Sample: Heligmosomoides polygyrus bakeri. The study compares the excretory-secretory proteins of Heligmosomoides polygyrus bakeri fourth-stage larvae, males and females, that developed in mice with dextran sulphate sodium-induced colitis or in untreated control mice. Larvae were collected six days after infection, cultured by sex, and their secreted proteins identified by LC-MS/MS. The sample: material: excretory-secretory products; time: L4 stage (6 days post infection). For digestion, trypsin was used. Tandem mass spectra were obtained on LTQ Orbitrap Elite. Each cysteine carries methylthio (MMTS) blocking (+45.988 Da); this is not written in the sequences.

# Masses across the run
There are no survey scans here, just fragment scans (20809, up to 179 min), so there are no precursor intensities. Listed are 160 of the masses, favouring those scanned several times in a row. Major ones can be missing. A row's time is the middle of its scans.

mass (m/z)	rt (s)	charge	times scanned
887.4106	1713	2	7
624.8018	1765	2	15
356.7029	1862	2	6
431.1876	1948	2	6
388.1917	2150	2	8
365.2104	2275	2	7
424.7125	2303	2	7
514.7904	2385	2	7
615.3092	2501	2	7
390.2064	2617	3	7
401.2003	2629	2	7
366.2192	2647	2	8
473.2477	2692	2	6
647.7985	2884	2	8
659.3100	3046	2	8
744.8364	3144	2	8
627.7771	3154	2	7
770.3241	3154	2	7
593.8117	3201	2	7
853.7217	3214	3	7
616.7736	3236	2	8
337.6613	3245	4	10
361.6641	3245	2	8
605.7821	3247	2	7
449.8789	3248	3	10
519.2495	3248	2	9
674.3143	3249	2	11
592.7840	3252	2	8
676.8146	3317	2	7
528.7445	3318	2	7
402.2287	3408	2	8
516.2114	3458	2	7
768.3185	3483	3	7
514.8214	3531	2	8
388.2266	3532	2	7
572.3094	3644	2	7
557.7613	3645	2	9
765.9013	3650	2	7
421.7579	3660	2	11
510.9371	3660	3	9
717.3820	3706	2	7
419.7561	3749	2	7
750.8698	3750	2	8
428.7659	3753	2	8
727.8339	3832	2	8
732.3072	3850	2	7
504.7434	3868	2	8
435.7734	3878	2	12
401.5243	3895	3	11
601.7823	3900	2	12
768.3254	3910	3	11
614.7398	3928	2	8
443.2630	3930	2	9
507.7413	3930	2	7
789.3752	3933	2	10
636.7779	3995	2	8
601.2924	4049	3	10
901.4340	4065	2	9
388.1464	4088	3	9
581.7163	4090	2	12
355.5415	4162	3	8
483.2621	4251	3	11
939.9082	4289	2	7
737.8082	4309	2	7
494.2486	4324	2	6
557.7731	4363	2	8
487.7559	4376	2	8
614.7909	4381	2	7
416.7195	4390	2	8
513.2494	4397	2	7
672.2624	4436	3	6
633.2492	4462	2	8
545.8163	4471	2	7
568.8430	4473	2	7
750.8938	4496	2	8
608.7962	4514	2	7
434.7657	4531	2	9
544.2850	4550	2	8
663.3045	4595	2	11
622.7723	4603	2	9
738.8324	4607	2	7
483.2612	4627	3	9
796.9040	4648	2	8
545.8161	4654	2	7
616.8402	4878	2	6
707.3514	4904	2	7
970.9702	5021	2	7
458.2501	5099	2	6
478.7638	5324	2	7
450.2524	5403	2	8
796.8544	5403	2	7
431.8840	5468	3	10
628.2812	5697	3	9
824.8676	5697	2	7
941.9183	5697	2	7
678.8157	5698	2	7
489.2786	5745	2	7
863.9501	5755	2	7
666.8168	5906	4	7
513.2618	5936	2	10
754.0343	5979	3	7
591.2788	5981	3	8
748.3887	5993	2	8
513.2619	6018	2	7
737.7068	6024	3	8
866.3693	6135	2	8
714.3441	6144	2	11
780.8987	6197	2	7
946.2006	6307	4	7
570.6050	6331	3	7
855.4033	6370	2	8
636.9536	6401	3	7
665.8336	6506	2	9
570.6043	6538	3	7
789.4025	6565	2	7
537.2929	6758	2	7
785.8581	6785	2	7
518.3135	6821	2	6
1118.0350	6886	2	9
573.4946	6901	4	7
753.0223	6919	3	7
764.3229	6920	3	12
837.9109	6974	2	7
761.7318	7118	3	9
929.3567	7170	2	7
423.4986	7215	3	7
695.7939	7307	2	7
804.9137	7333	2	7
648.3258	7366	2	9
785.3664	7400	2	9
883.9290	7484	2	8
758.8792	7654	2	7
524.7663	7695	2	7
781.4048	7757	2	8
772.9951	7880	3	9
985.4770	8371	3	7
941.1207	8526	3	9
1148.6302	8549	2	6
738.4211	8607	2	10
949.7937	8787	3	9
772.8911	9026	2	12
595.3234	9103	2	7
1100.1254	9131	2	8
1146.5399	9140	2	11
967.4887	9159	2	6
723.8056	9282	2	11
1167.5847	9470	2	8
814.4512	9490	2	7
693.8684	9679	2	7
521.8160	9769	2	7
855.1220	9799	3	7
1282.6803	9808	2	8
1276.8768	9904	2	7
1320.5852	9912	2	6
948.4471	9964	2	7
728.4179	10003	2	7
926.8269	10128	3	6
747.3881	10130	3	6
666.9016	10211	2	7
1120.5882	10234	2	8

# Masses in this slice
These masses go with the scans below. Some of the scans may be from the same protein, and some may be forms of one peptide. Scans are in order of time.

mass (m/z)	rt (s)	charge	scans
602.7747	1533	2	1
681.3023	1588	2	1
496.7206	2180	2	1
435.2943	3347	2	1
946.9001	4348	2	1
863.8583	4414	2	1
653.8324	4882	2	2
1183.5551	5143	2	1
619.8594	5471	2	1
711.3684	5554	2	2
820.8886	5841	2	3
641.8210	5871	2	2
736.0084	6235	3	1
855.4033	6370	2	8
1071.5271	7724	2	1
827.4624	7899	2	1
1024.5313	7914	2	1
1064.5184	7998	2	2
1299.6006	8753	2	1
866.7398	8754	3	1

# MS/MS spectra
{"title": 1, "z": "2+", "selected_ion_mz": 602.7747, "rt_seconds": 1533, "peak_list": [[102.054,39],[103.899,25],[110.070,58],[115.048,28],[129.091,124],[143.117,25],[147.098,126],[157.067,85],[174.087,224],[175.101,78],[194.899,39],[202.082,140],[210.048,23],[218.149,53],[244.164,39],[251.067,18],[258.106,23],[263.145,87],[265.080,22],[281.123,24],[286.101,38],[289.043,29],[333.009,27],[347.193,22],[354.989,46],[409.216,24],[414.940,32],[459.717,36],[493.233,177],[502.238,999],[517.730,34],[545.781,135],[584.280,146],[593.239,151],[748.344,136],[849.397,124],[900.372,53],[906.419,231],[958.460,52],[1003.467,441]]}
Rank 1: NSPGTSDAQEAK (confidence 0.99)
From: Chaperone protein DnaK (HPBE_LOCUS22398, A0A3P8BXD4)
Fragment ions: y10(2+) = 502.238, y10 = 1003.467, y9 = 906.419, a2 = 174.087, y10-H2O(2+) = 493.233, b2 = 202.082, y7 = 748.344, y8 = 849.397, y2 = 218.149, imm E = 102.054, b3-H2O = 281.123, QE internal = 258.106, y3 = 347.193

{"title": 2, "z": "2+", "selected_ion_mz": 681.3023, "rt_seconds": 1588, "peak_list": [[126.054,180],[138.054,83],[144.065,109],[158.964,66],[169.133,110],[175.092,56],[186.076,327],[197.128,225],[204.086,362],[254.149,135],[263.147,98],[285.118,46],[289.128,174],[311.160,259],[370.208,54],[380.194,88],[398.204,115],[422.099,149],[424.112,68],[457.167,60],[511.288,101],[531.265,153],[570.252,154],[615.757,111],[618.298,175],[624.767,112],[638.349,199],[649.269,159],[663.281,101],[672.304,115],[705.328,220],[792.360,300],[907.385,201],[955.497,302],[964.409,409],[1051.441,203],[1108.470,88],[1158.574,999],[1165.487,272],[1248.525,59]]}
Rank 1: unidentified

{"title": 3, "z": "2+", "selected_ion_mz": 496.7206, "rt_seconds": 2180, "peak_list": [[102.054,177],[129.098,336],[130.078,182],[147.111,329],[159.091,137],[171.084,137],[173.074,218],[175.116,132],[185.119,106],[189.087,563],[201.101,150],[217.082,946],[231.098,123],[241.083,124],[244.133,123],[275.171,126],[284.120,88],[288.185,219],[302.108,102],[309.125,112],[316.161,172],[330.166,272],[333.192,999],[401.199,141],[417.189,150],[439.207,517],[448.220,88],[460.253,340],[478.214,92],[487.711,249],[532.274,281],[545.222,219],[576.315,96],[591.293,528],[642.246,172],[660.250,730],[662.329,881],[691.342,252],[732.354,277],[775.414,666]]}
Rank 1: unknown
Part of the spectrum fits: SELAMGQQK/2 at m/z 496.25, with b2 = 217.082, y2 = 275.171, b3 = 330.166, y4 = 460.253, y5 = 591.293, y6 = 662.329, y7 = 775.414

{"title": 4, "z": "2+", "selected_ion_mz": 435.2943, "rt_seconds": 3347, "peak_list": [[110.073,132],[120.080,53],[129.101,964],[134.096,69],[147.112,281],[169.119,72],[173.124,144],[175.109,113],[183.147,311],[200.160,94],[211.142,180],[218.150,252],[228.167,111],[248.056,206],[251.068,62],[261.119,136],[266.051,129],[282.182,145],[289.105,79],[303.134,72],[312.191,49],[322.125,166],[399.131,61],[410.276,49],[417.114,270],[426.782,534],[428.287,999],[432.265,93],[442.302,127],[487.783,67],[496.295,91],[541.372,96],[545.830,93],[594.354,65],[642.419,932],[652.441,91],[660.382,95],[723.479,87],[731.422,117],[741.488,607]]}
Rank 1: KVTIPLAK (confidence 0.99)
From: Protein disulfide-isomerase (HPBE_LOCUS6143, A0A183FHB8)
Fragment ions: y4 = 428.287, y1-H2O = 129.101, y6 = 642.419, y7 = 741.488, precursor-NH3(2+) = 426.782, y1 = 147.112, y2 = 218.150, b2-NH3 = 211.142, PLA internal = 282.182, b4 = 442.302, y5 = 541.372, b6 = 652.441, b7 = 723.479, y4-H2O = 410.276, b3-NH3 = 312.191

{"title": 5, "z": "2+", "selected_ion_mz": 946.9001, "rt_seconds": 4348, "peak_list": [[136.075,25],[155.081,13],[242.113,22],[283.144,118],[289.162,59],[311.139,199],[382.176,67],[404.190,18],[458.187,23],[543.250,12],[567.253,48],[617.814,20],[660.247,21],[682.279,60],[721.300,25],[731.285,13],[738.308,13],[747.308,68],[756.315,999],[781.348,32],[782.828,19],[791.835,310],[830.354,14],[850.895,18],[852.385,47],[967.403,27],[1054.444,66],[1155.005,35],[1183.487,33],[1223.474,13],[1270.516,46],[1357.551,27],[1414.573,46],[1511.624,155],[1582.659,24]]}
Rank 1: YFAPGSSESDAVDYDGGR (confidence 0.99)
From: Protein disulfide-isomerase A6 homolog (HPBE_LOCUS20511, A0A183GE00)
Fragment ions: y15(2+) = 756.315, y16(2+) = 791.835, b2 = 311.139, y15 = 1511.624, a2 = 283.144, y15-H2O(2+) = 747.308, b3 = 382.176, y10 = 1054.444, y6 = 682.279, y3 = 289.162, y5 = 567.253, y8 = 852.385, y12 = 1270.516, y14 = 1414.573, y11 = 1183.487, y7 = 781.348, y13 = 1357.551, y9 = 967.403, imm Y = 136.075, y16 = 1582.659, PGSSE internal = 458.187, PGS internal = 242.113, y16-H2O(2+) = 782.828, y4 = 404.190, PG internal = 155.081

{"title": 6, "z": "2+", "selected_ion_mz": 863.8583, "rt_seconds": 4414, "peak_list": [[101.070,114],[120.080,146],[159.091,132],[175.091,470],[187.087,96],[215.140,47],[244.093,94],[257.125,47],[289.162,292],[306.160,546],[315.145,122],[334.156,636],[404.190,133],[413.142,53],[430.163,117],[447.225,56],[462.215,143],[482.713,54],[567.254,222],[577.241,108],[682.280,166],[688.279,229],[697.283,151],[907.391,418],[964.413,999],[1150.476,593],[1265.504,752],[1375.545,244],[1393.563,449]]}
Rank 1: FWQDGEGPQDYDGGR (confidence 0.99)
From: Protein disulfide-isomerase (HPBE_LOCUS6143, A0A183FHB8)
Fragment ions: y9 = 964.413, y12 = 1265.504, b2 = 334.156, y11 = 1150.476, a2 = 306.160, y13 = 1393.563, y8 = 907.391, y3 = 289.162, y13-H2O = 1375.545, y13-H2O(2+) = 688.279, y5 = 567.254, y6 = 682.280, y13(2+) = 697.283, imm F = 120.080, b3 = 462.215, y4 = 404.190, imm W = 159.091, WQ internal = 315.145, imm Q = 101.070, b4 = 577.241, QD internal = 244.093, y9(2+) = 482.713

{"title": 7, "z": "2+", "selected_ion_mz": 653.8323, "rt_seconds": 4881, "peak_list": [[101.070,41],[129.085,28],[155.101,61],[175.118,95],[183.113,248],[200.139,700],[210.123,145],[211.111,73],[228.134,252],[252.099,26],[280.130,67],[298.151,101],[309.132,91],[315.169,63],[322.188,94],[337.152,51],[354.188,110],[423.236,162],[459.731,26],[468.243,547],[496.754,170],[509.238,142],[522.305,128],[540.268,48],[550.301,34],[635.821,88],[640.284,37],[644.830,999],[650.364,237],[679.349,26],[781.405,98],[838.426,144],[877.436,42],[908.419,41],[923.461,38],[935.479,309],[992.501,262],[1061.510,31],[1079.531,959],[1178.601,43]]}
Rank 1: QVSGPGMQVTFR (confidence 0.99)
From: SCP domain-containing protein (HPBE_LOCUS4591, A0A3P7XU79)
Fragment ions: precursor-H2O(2+) = 644.830, y10 = 1079.531, a2 = 200.139, y8(2+) = 468.243, y8 = 935.479, y9 = 992.501, b2 = 228.134, y5 = 650.364, y9(2+) = 496.754, y3 = 423.236, b2-H2O = 210.123, y7 = 838.426, b6-NH3 = 509.238, y4 = 522.305, y6 = 781.405, y1 = 175.118, y2 = 322.188, b2-NH3 = 211.111, b3 = 315.169, y10(2+) = 540.268, y11 = 1178.601, a1 = 101.070, b7-NH3 = 640.284, y8-NH3(2+) = 459.731

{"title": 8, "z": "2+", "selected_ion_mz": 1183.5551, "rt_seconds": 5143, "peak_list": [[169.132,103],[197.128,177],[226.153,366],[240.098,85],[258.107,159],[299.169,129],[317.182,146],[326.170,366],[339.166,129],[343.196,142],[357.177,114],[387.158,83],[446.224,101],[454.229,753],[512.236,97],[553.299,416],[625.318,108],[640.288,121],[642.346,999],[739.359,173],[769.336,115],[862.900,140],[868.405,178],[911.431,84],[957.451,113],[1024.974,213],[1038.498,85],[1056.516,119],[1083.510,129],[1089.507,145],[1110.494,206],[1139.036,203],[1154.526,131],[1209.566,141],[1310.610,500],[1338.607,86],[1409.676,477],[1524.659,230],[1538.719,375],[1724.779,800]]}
Rank 1: SLPKPEEEDEGVVEGEPVEQVA (confidence 0.90)
From: Rab proteins geranylgeranyltransferase component A (HPBE_LOCUS4509, A0A3P7XTD1)
Fragment ions: y6 = 642.346, b16 = 1724.779, PVEQ internal = 454.229, b12 = 1310.610, b13 = 1409.676, PVEQV internal = 553.299, b14 = 1538.719, PK internal = 226.153, EPV internal = 326.170, b21(2+) = 1139.036, PV internal = 197.128, EQ internal = 258.107, y3 = 317.182, b20(2+) = 1089.507, b16(2+) = 862.900, b10 = 1154.526, y3-H2O = 299.169, y20(2+) = 1083.510, VEQ-H2O internal = 339.166, y10 = 1056.516, VEQ internal = 357.177, y9 = 957.451, y6-NH3 = 625.318, PV-CO internal = 169.132, y4 = 446.224, EQ-H2O internal = 240.098, y10-H2O = 1038.498, b17(2+) = 911.431

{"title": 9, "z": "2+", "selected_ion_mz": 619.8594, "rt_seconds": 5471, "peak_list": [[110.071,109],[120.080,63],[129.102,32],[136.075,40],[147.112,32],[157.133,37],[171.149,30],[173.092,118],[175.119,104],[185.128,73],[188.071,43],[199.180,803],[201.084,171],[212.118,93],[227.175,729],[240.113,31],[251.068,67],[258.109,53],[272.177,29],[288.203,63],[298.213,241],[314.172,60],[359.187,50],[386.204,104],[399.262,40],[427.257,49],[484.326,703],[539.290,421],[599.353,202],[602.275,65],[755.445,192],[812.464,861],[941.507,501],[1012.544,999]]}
Rank 1: LLAEGGVDPLVR (confidence 0.99)
From: Ig-like domain-containing protein (HPBE_LOCUS6130, A0A3P7X260)
Fragment ions: y10 = 1012.544, y8 = 812.464, a2 = 199.180, b2 = 227.175, y4 = 484.326, y9 = 941.507, b3 = 298.213, y5 = 599.353, y7 = 755.445, y1 = 175.119, LA internal = 185.128, LAE internal = 314.172, AEG internal = 258.109, b4 = 427.257, a4 = 399.262, LA-CO internal = 157.133

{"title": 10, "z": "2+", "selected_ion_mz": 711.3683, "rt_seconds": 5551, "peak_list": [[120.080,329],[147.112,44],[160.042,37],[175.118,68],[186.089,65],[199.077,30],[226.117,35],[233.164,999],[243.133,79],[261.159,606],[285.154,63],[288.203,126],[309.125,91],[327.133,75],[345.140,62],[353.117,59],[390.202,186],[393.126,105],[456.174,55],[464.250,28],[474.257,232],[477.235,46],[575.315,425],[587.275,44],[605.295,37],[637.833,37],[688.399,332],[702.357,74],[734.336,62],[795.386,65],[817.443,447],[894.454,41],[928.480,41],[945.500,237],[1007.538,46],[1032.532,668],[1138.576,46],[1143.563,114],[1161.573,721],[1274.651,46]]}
Rank 1: FLESQEITGELR (confidence 0.99)
From: Rab proteins geranylgeranyltransferase component A (HPBE_LOCUS4509, A0A3P7XTD1)
Fragment ions: a2 = 233.164, y10 = 1161.573, y9 = 1032.532, b2 = 261.159, y7 = 817.443, y5 = 575.315, y6 = 688.399, imm F = 120.080, y8 = 945.500, b3 = 390.202, y2 = 288.203, y10-H2O = 1143.563, LE internal = 243.133, ESQ-H2O internal = 327.133, precursor-H2O(2+) = 702.357, y1 = 175.118, b6 = 734.336, ESQ internal = 345.140, y11 = 1274.651, b4 = 477.235, y8-NH3 = 928.480, b5 = 605.295, y11(2+) = 637.833, y8-H2O(2+) = 464.250

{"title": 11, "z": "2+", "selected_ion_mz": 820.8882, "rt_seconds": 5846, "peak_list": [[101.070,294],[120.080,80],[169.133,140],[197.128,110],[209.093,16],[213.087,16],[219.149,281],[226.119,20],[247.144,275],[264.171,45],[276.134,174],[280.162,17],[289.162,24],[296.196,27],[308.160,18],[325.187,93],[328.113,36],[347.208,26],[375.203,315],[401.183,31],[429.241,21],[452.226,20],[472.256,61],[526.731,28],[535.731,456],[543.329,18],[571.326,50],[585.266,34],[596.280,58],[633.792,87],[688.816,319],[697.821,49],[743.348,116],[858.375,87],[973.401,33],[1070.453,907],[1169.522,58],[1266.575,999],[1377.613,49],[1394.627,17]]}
Rank 1: VFQPVPDDFGSYGGR (confidence 0.99)
From: YDG domain-containing protein (HPBE_LOCUS1132, A0A183F4N9)
Fragment ions: y12 = 1266.575, y10 = 1070.453, y10(2+) = 535.731, y13-H2O(2+) = 688.816, b3 = 375.203, imm Q = 101.070, a2 = 219.149, b2 = 247.144, FQ internal = 276.134, PV-CO internal = 169.133, y7 = 743.348, PV internal = 197.128, QPV internal = 325.187, y12(2+) = 633.792, y8 = 858.375, imm F = 120.080, b4 = 472.256, y6 = 596.280, y11 = 1169.522, b5 = 571.326, y13-NH3 = 1377.613, y13(2+) = 697.821, PDD internal = 328.113, y11(2+) = 585.266, y9 = 973.401, y10-H2O(2+) = 526.731, a3 = 347.208, y3 = 289.162, QP internal = 226.119, y4 = 452.226, a5 = 543.329, y13 = 1394.627, PD internal = 213.087

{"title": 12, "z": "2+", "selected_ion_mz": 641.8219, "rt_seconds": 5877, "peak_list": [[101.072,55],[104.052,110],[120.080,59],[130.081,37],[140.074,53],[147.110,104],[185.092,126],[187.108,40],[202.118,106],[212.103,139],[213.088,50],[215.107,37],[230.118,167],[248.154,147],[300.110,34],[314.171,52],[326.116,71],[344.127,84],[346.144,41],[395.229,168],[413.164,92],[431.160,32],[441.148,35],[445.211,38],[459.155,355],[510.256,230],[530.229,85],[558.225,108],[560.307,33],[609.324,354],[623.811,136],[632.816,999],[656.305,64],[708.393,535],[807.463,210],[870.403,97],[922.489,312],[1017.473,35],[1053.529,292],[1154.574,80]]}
Rank 1: QTMDVVVDFTK (confidence 0.99)
From: HTH_48 domain-containing protein (HPBE_LOCUS20256, A0A3P8F4J5)
Fragment ions: precursor-H2O(2+) = 632.816, y6 = 708.393, b4-NH3 = 459.155, y5 = 609.324, y8 = 922.489, y9 = 1053.529, y4 = 510.256, y7 = 807.463, y3 = 395.229, b2-H2O = 212.103, imm M = 104.052, b5-NH3 = 558.225, a2 = 202.118, b8-H2O = 870.403, b3-NH3 = 344.127, y10 = 1154.574, b6-H2O = 656.305, imm F = 120.080, a1 = 101.072, DVV internal = 314.171, b2-NH3 = 213.088, MDV internal = 346.144, MDVV internal = 445.211, b9-H2O = 1017.473

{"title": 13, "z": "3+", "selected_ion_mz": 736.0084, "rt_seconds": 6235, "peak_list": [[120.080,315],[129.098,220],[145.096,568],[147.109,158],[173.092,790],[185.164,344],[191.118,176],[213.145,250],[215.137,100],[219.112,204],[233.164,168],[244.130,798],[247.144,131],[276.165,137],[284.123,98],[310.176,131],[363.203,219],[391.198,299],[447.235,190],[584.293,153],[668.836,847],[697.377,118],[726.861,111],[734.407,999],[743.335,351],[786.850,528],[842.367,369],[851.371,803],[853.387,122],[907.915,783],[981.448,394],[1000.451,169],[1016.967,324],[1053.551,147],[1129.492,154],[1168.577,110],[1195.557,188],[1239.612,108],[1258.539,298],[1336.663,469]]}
Rank 1: TAAFIESCPADQDILHHYK selected as M+1 (confidence 0.99)
From: Chloride intracellular channel exc-4 (A0A183FQR7)
Fragment ions: y11(2+) = 668.836, y14(2+) = 851.371, b3 = 244.130, b2 = 173.092, y15(2+) = 907.915, a2 = 145.096, y13(2+) = 786.850, y11 = 1336.663, y16(2+) = 981.448, y14-H2O(2+) = 842.367, y12(2+) = 743.335, y17(2+) = 1016.967, imm F = 120.080, b4 = 391.198, a4 = 363.203, AF internal = 219.112, y3 = 447.235, AF-CO internal = 191.118, y4 = 584.293, y8 = 1053.551, y2 = 310.176, y5 = 697.377, y9 = 1168.577, y10 = 1239.612, PAD internal = 284.123

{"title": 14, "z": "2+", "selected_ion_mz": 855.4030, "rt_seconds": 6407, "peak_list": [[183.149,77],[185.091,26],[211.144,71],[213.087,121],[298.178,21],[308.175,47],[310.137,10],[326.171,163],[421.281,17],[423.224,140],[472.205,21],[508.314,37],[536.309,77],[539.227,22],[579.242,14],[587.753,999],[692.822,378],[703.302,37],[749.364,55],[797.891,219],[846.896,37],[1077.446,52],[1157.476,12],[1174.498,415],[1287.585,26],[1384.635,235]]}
Rank 1: no reliable match

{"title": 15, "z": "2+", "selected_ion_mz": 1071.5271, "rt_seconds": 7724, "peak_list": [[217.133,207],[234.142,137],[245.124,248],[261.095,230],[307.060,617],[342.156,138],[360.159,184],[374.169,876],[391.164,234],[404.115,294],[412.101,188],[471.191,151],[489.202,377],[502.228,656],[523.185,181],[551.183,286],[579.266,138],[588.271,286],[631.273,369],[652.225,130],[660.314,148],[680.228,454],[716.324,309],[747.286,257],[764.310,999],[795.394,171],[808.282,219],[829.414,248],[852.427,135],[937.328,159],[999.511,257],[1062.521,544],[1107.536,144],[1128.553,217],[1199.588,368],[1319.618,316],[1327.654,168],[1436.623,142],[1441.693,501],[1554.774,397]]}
Rank 1: EMVEVLNQAEGIIHDTESK (confidence 0.99)
From: Chaperone protein DnaK (HPBE_LOCUS22398, A0A3P8BXD4)
Fragment ions: precursor-H2O(2+) = 1062.521, y13 = 1441.693, y14 = 1554.774, b4 = 489.202, y11 = 1199.588, y6 = 716.324, b5 = 588.271, y9 = 999.511, y7 = 829.414, b2 = 261.095, y10 = 1128.553, b3 = 360.159, y12 = 1327.654, b4-H2O = 471.191, y5 = 579.266, y2 = 234.142

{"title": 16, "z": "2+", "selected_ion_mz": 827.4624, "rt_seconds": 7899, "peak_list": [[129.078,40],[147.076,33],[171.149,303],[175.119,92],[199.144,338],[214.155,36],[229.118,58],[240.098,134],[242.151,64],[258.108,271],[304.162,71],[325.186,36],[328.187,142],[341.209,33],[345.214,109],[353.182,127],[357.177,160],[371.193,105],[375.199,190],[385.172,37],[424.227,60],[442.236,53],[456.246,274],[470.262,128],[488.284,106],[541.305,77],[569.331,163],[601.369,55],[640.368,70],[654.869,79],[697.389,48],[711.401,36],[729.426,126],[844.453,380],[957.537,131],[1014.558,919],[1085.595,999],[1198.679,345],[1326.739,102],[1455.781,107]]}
Rank 1: VVEQLAGIDQLLAER (confidence 0.99)
From: Chloride intracellular channel exc-4 (A0A183FQR7)
Fragment ions: y10 = 1085.595, y9 = 1014.558, y7 = 844.453, y11 = 1198.679, b2 = 199.144, a2 = 171.149, b4 = 456.246, EQ internal = 258.108, y3 = 375.199, b5 = 569.331, VEQ internal = 357.177, b3 = 328.187, EQ-H2O internal = 240.098, y8 = 957.537, y8-H2O(2+) = 470.262, EQL-H2O internal = 353.182, y6 = 729.426, y13 = 1455.781, y4 = 488.284, EQL internal = 371.193, y12 = 1326.739, y1 = 175.119, y12-H2O(2+) = 654.869, y2 = 304.162, b6 = 640.368, QL internal = 242.151, VE internal = 229.118, y5 = 601.369, b7 = 697.389, QL-CO internal = 214.155

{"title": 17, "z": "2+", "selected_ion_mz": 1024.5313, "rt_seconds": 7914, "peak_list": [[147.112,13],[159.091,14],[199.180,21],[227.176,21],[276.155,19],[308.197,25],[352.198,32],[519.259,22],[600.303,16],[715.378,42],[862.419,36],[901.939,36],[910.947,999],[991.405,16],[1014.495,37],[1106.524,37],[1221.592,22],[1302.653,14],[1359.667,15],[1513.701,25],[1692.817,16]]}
Rank 1: LLPPIYENGFSTPVGWEK selected as M+1 (confidence 0.90)
From: Ig-like domain-containing protein (HPBE_LOCUS6130, A0A3P7X260)
Fragment ions: y16(2+) = 910.947, y6 = 715.378, y16-H2O(2+) = 901.939, y15(2+) = 862.419, y13 = 1513.701, LPP internal = 308.197, y4 = 519.259, y11 = 1221.592, a2 = 199.180, b2 = 227.176, y2 = 276.155, PPIYE internal = 600.303, imm W = 159.091, y1 = 147.112

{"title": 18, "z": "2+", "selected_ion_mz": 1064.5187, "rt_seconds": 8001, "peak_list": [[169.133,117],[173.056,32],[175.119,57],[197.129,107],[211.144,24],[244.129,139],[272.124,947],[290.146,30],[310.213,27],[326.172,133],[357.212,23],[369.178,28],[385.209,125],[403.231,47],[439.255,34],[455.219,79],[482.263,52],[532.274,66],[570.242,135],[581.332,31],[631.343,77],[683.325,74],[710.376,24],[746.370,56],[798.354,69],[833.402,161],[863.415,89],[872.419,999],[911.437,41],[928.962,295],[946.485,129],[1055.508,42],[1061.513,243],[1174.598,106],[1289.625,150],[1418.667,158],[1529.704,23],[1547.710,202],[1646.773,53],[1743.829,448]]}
Rank 1: DGVLPVEEDIDLSDVELDR (confidence 0.99)
From: Protein disulfide-isomerase A6 homolog (HPBE_LOCUS20511, A0A183GE00)
Fragment ions: y15(2+) = 872.419, b3 = 272.124, y15 = 1743.829, y16(2+) = 928.962, y9 = 1061.513, y13 = 1547.710, y7 = 833.402, y12 = 1418.667, y11 = 1289.625, a3 = 244.129, PVEED internal = 570.242, PVE internal = 326.172, y8 = 946.485, b4 = 385.209, PV-CO internal = 169.133, PV internal = 197.129, y10 = 1174.598, y15-H2O(2+) = 863.415, y5 = 631.343, PVEEDI internal = 683.325, y4 = 532.274, y1 = 175.119, y6 = 746.370, y14 = 1646.773, b5 = 482.263, y3 = 403.231, precursor-H2O(2+) = 1055.508, LPVE internal = 439.255, b2 = 173.056, b6 = 581.332, y2 = 290.146, VLP internal = 310.213, b7 = 710.376, LP internal = 211.144, y13-H2O = 1529.704, a4 = 357.212

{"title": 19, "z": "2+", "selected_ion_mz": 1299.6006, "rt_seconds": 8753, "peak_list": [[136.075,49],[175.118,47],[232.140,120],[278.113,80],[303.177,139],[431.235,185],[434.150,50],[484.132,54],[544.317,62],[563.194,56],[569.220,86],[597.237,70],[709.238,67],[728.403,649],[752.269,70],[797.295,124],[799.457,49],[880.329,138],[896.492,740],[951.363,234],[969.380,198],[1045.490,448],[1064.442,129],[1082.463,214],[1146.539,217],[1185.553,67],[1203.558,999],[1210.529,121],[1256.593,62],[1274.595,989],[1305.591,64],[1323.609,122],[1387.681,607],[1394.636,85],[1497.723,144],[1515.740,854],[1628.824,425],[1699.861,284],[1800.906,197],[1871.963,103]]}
Rank 1: YNCGLEATAIQLAGTCPAPSIQAGR selected as M+1 (confidence 0.99)
From: SCP domain-containing protein (HPBE_LOCUS4591, A0A3P7XU79)
Fragment ions: y12 = 1203.558, y13 = 1274.595, y15 = 1515.740, y9 = 896.492, y7 = 728.403, y14 = 1387.681, y10 = 1045.490, y16 = 1628.824, y17 = 1699.861, b9-H2O = 951.363, y11 = 1146.539, b10 = 1082.463, b9 = 969.380, y18 = 1800.906, y4 = 431.235, y15-H2O = 1497.723, y3 = 303.177, b8-H2O = 880.329, b7 = 797.295, b12 = 1323.609, b11 = 1210.529, y2 = 232.140, b13 = 1394.636, b2 = 278.113, b6-NH3 = 709.238, y12-H2O = 1185.553, b12-H2O = 1305.591, y13-H2O = 1256.593, y5 = 544.317, b4 = 484.132, NCGL internal = 434.150, imm Y = 136.075, y1 = 175.118

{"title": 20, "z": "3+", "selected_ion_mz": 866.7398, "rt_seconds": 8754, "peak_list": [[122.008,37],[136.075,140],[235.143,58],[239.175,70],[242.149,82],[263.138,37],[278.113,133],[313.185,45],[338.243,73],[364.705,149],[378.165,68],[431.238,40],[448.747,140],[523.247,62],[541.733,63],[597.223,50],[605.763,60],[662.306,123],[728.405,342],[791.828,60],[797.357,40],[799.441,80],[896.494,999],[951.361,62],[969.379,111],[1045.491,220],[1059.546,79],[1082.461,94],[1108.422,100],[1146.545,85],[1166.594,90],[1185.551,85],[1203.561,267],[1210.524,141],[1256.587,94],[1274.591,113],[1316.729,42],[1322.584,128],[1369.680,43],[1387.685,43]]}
Rank 1: YNCGLEATAIQLAGTCPAPSIQAGR selected as M+1 (confidence 0.99)
From: SCP domain-containing protein (HPBE_LOCUS4591, A0A3P7XU79)
Fragment ions: y9 = 896.494, y7 = 728.405, y12 = 1203.561, y10 = 1045.491, y7(2+) = 364.705, b11 = 1210.524, imm Y = 136.075, y9(2+) = 448.747, b2 = 278.113, y13 = 1274.591, b9 = 969.379, y13-H2O = 1256.587, b10 = 1082.461, y12-H2O = 1185.551, y11 = 1146.545, IQ internal = 242.149, y8 = 799.441, b9-H2O = 951.361, y10(2+) = 523.247, b5 = 597.223, AIQ internal = 313.185, y14 = 1387.685, y14-H2O = 1369.680, y4 = 431.238

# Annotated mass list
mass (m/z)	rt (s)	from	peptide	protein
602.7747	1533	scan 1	NSPGTSDAQEAK	Chaperone protein DnaK (A0A3P8BXD4)
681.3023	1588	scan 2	unknown	-
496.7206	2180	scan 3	unknown	-
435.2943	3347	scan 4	KVTIPLAK	Protein disulfide-isomerase (A0A183FHB8)
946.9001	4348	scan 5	YFAPGSSESDAVDYDGGR	Protein disulfide-isomerase A6 homolog (A0A183GE00)
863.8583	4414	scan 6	FWQDGEGPQDYDGGR	Protein disulfide-isomerase (A0A183FHB8)
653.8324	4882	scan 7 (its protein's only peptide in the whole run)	QVSGPGMQVTFR	SCP domain-containing protein (A0A3P7XU79) (rests on one peptide)
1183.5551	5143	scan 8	SLPKPEEEDEGVVEGEPVEQVA	Rab proteins geranylgeranyltransferase component A (A0A3P7XTD1)
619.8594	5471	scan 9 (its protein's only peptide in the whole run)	LLAEGGVDPLVR	Ig-like domain-containing protein (A0A3P7X260) (rests on one peptide)
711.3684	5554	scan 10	FLESQEITGELR	Rab proteins geranylgeranyltransferase component A (A0A3P7XTD1)
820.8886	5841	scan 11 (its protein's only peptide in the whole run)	VFQPVPDDFGSYGGR	YDG domain-containing protein (A0A183F4N9) (rests on one peptide)
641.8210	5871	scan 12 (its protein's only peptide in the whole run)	QTMDVVVDFTK	HTH_48 domain-containing protein (A0A3P8F4J5) (rests on one peptide)
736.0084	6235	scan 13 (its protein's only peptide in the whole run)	TAAFIESCPADQDILHHYK selected as M+1	Chloride intracellular channel exc-4 (A0A183FQR7) (rests on one peptide)
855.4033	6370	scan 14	unknown	-
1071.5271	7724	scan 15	EMVEVLNQAEGIIHDTESK	Chaperone protein DnaK (A0A3P8BXD4)
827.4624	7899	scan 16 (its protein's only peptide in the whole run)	VVEQLAGIDQLLAER	Chloride intracellular channel exc-4 (A0A183FQR7) (rests on one peptide)
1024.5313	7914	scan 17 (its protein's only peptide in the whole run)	LLPPIYENGFSTPVGWEK selected as M+1	Ig-like domain-containing protein (A0A3P7X260) (rests on one peptide)
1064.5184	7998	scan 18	DGVLPVEEDIDLSDVELDR	Protein disulfide-isomerase A6 homolog (A0A183GE00)
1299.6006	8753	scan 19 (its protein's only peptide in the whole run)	YNCGLEATAIQLAGTCPAPSIQAGR selected as M+1	SCP domain-containing protein (A0A3P7XU79) (rests on one peptide)
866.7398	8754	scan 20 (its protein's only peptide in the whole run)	YNCGLEATAIQLAGTCPAPSIQAGR selected as M+1	SCP domain-containing protein (A0A3P7XU79) (rests on one peptide)

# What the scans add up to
- Scans 1 and 15: 2 peptides of Chaperone protein DnaK (HPBE_LOCUS22398, A0A3P8BXD4). These scans cover residues 17-35 and 99-110 of its 120 residues.
- Scans 4 and 6: 2 peptides of Protein disulfide-isomerase (HPBE_LOCUS6143, A0A183FHB8). These scans cover residues 71-78 and 101-115 of its 612 residues.
- Scans 5 and 18: 2 peptides of Protein disulfide-isomerase A6 homolog (HPBE_LOCUS20511, A0A183GE00). These scans cover residues 268-285 and 445-463 of its 466 residues.
- Scans 7, 19 and 20: 2 peptides of SCP domain-containing protein (HPBE_LOCUS4591, A0A3P7XU79). These scans cover residues 278-302 and 344-355 of its 431 residues.
- Scans 8 and 10: 2 peptides of Rab proteins geranylgeranyltransferase component A (HPBE_LOCUS4509, A0A3P7XTD1). These scans cover residues 237-248 and 430-451 of its 451 residues.
- Scans 9 and 17: 2 peptides of Ig-like domain-containing protein (HPBE_LOCUS6130, A0A3P7X260). These scans cover residues 432-449 and 772-783 of its 1032 residues.
- Scans 13 and 16: 2 peptides of Chloride intracellular channel exc-4 (A0A183FQR7). These scans cover residues 127-141 and 194-212 of its 250 residues.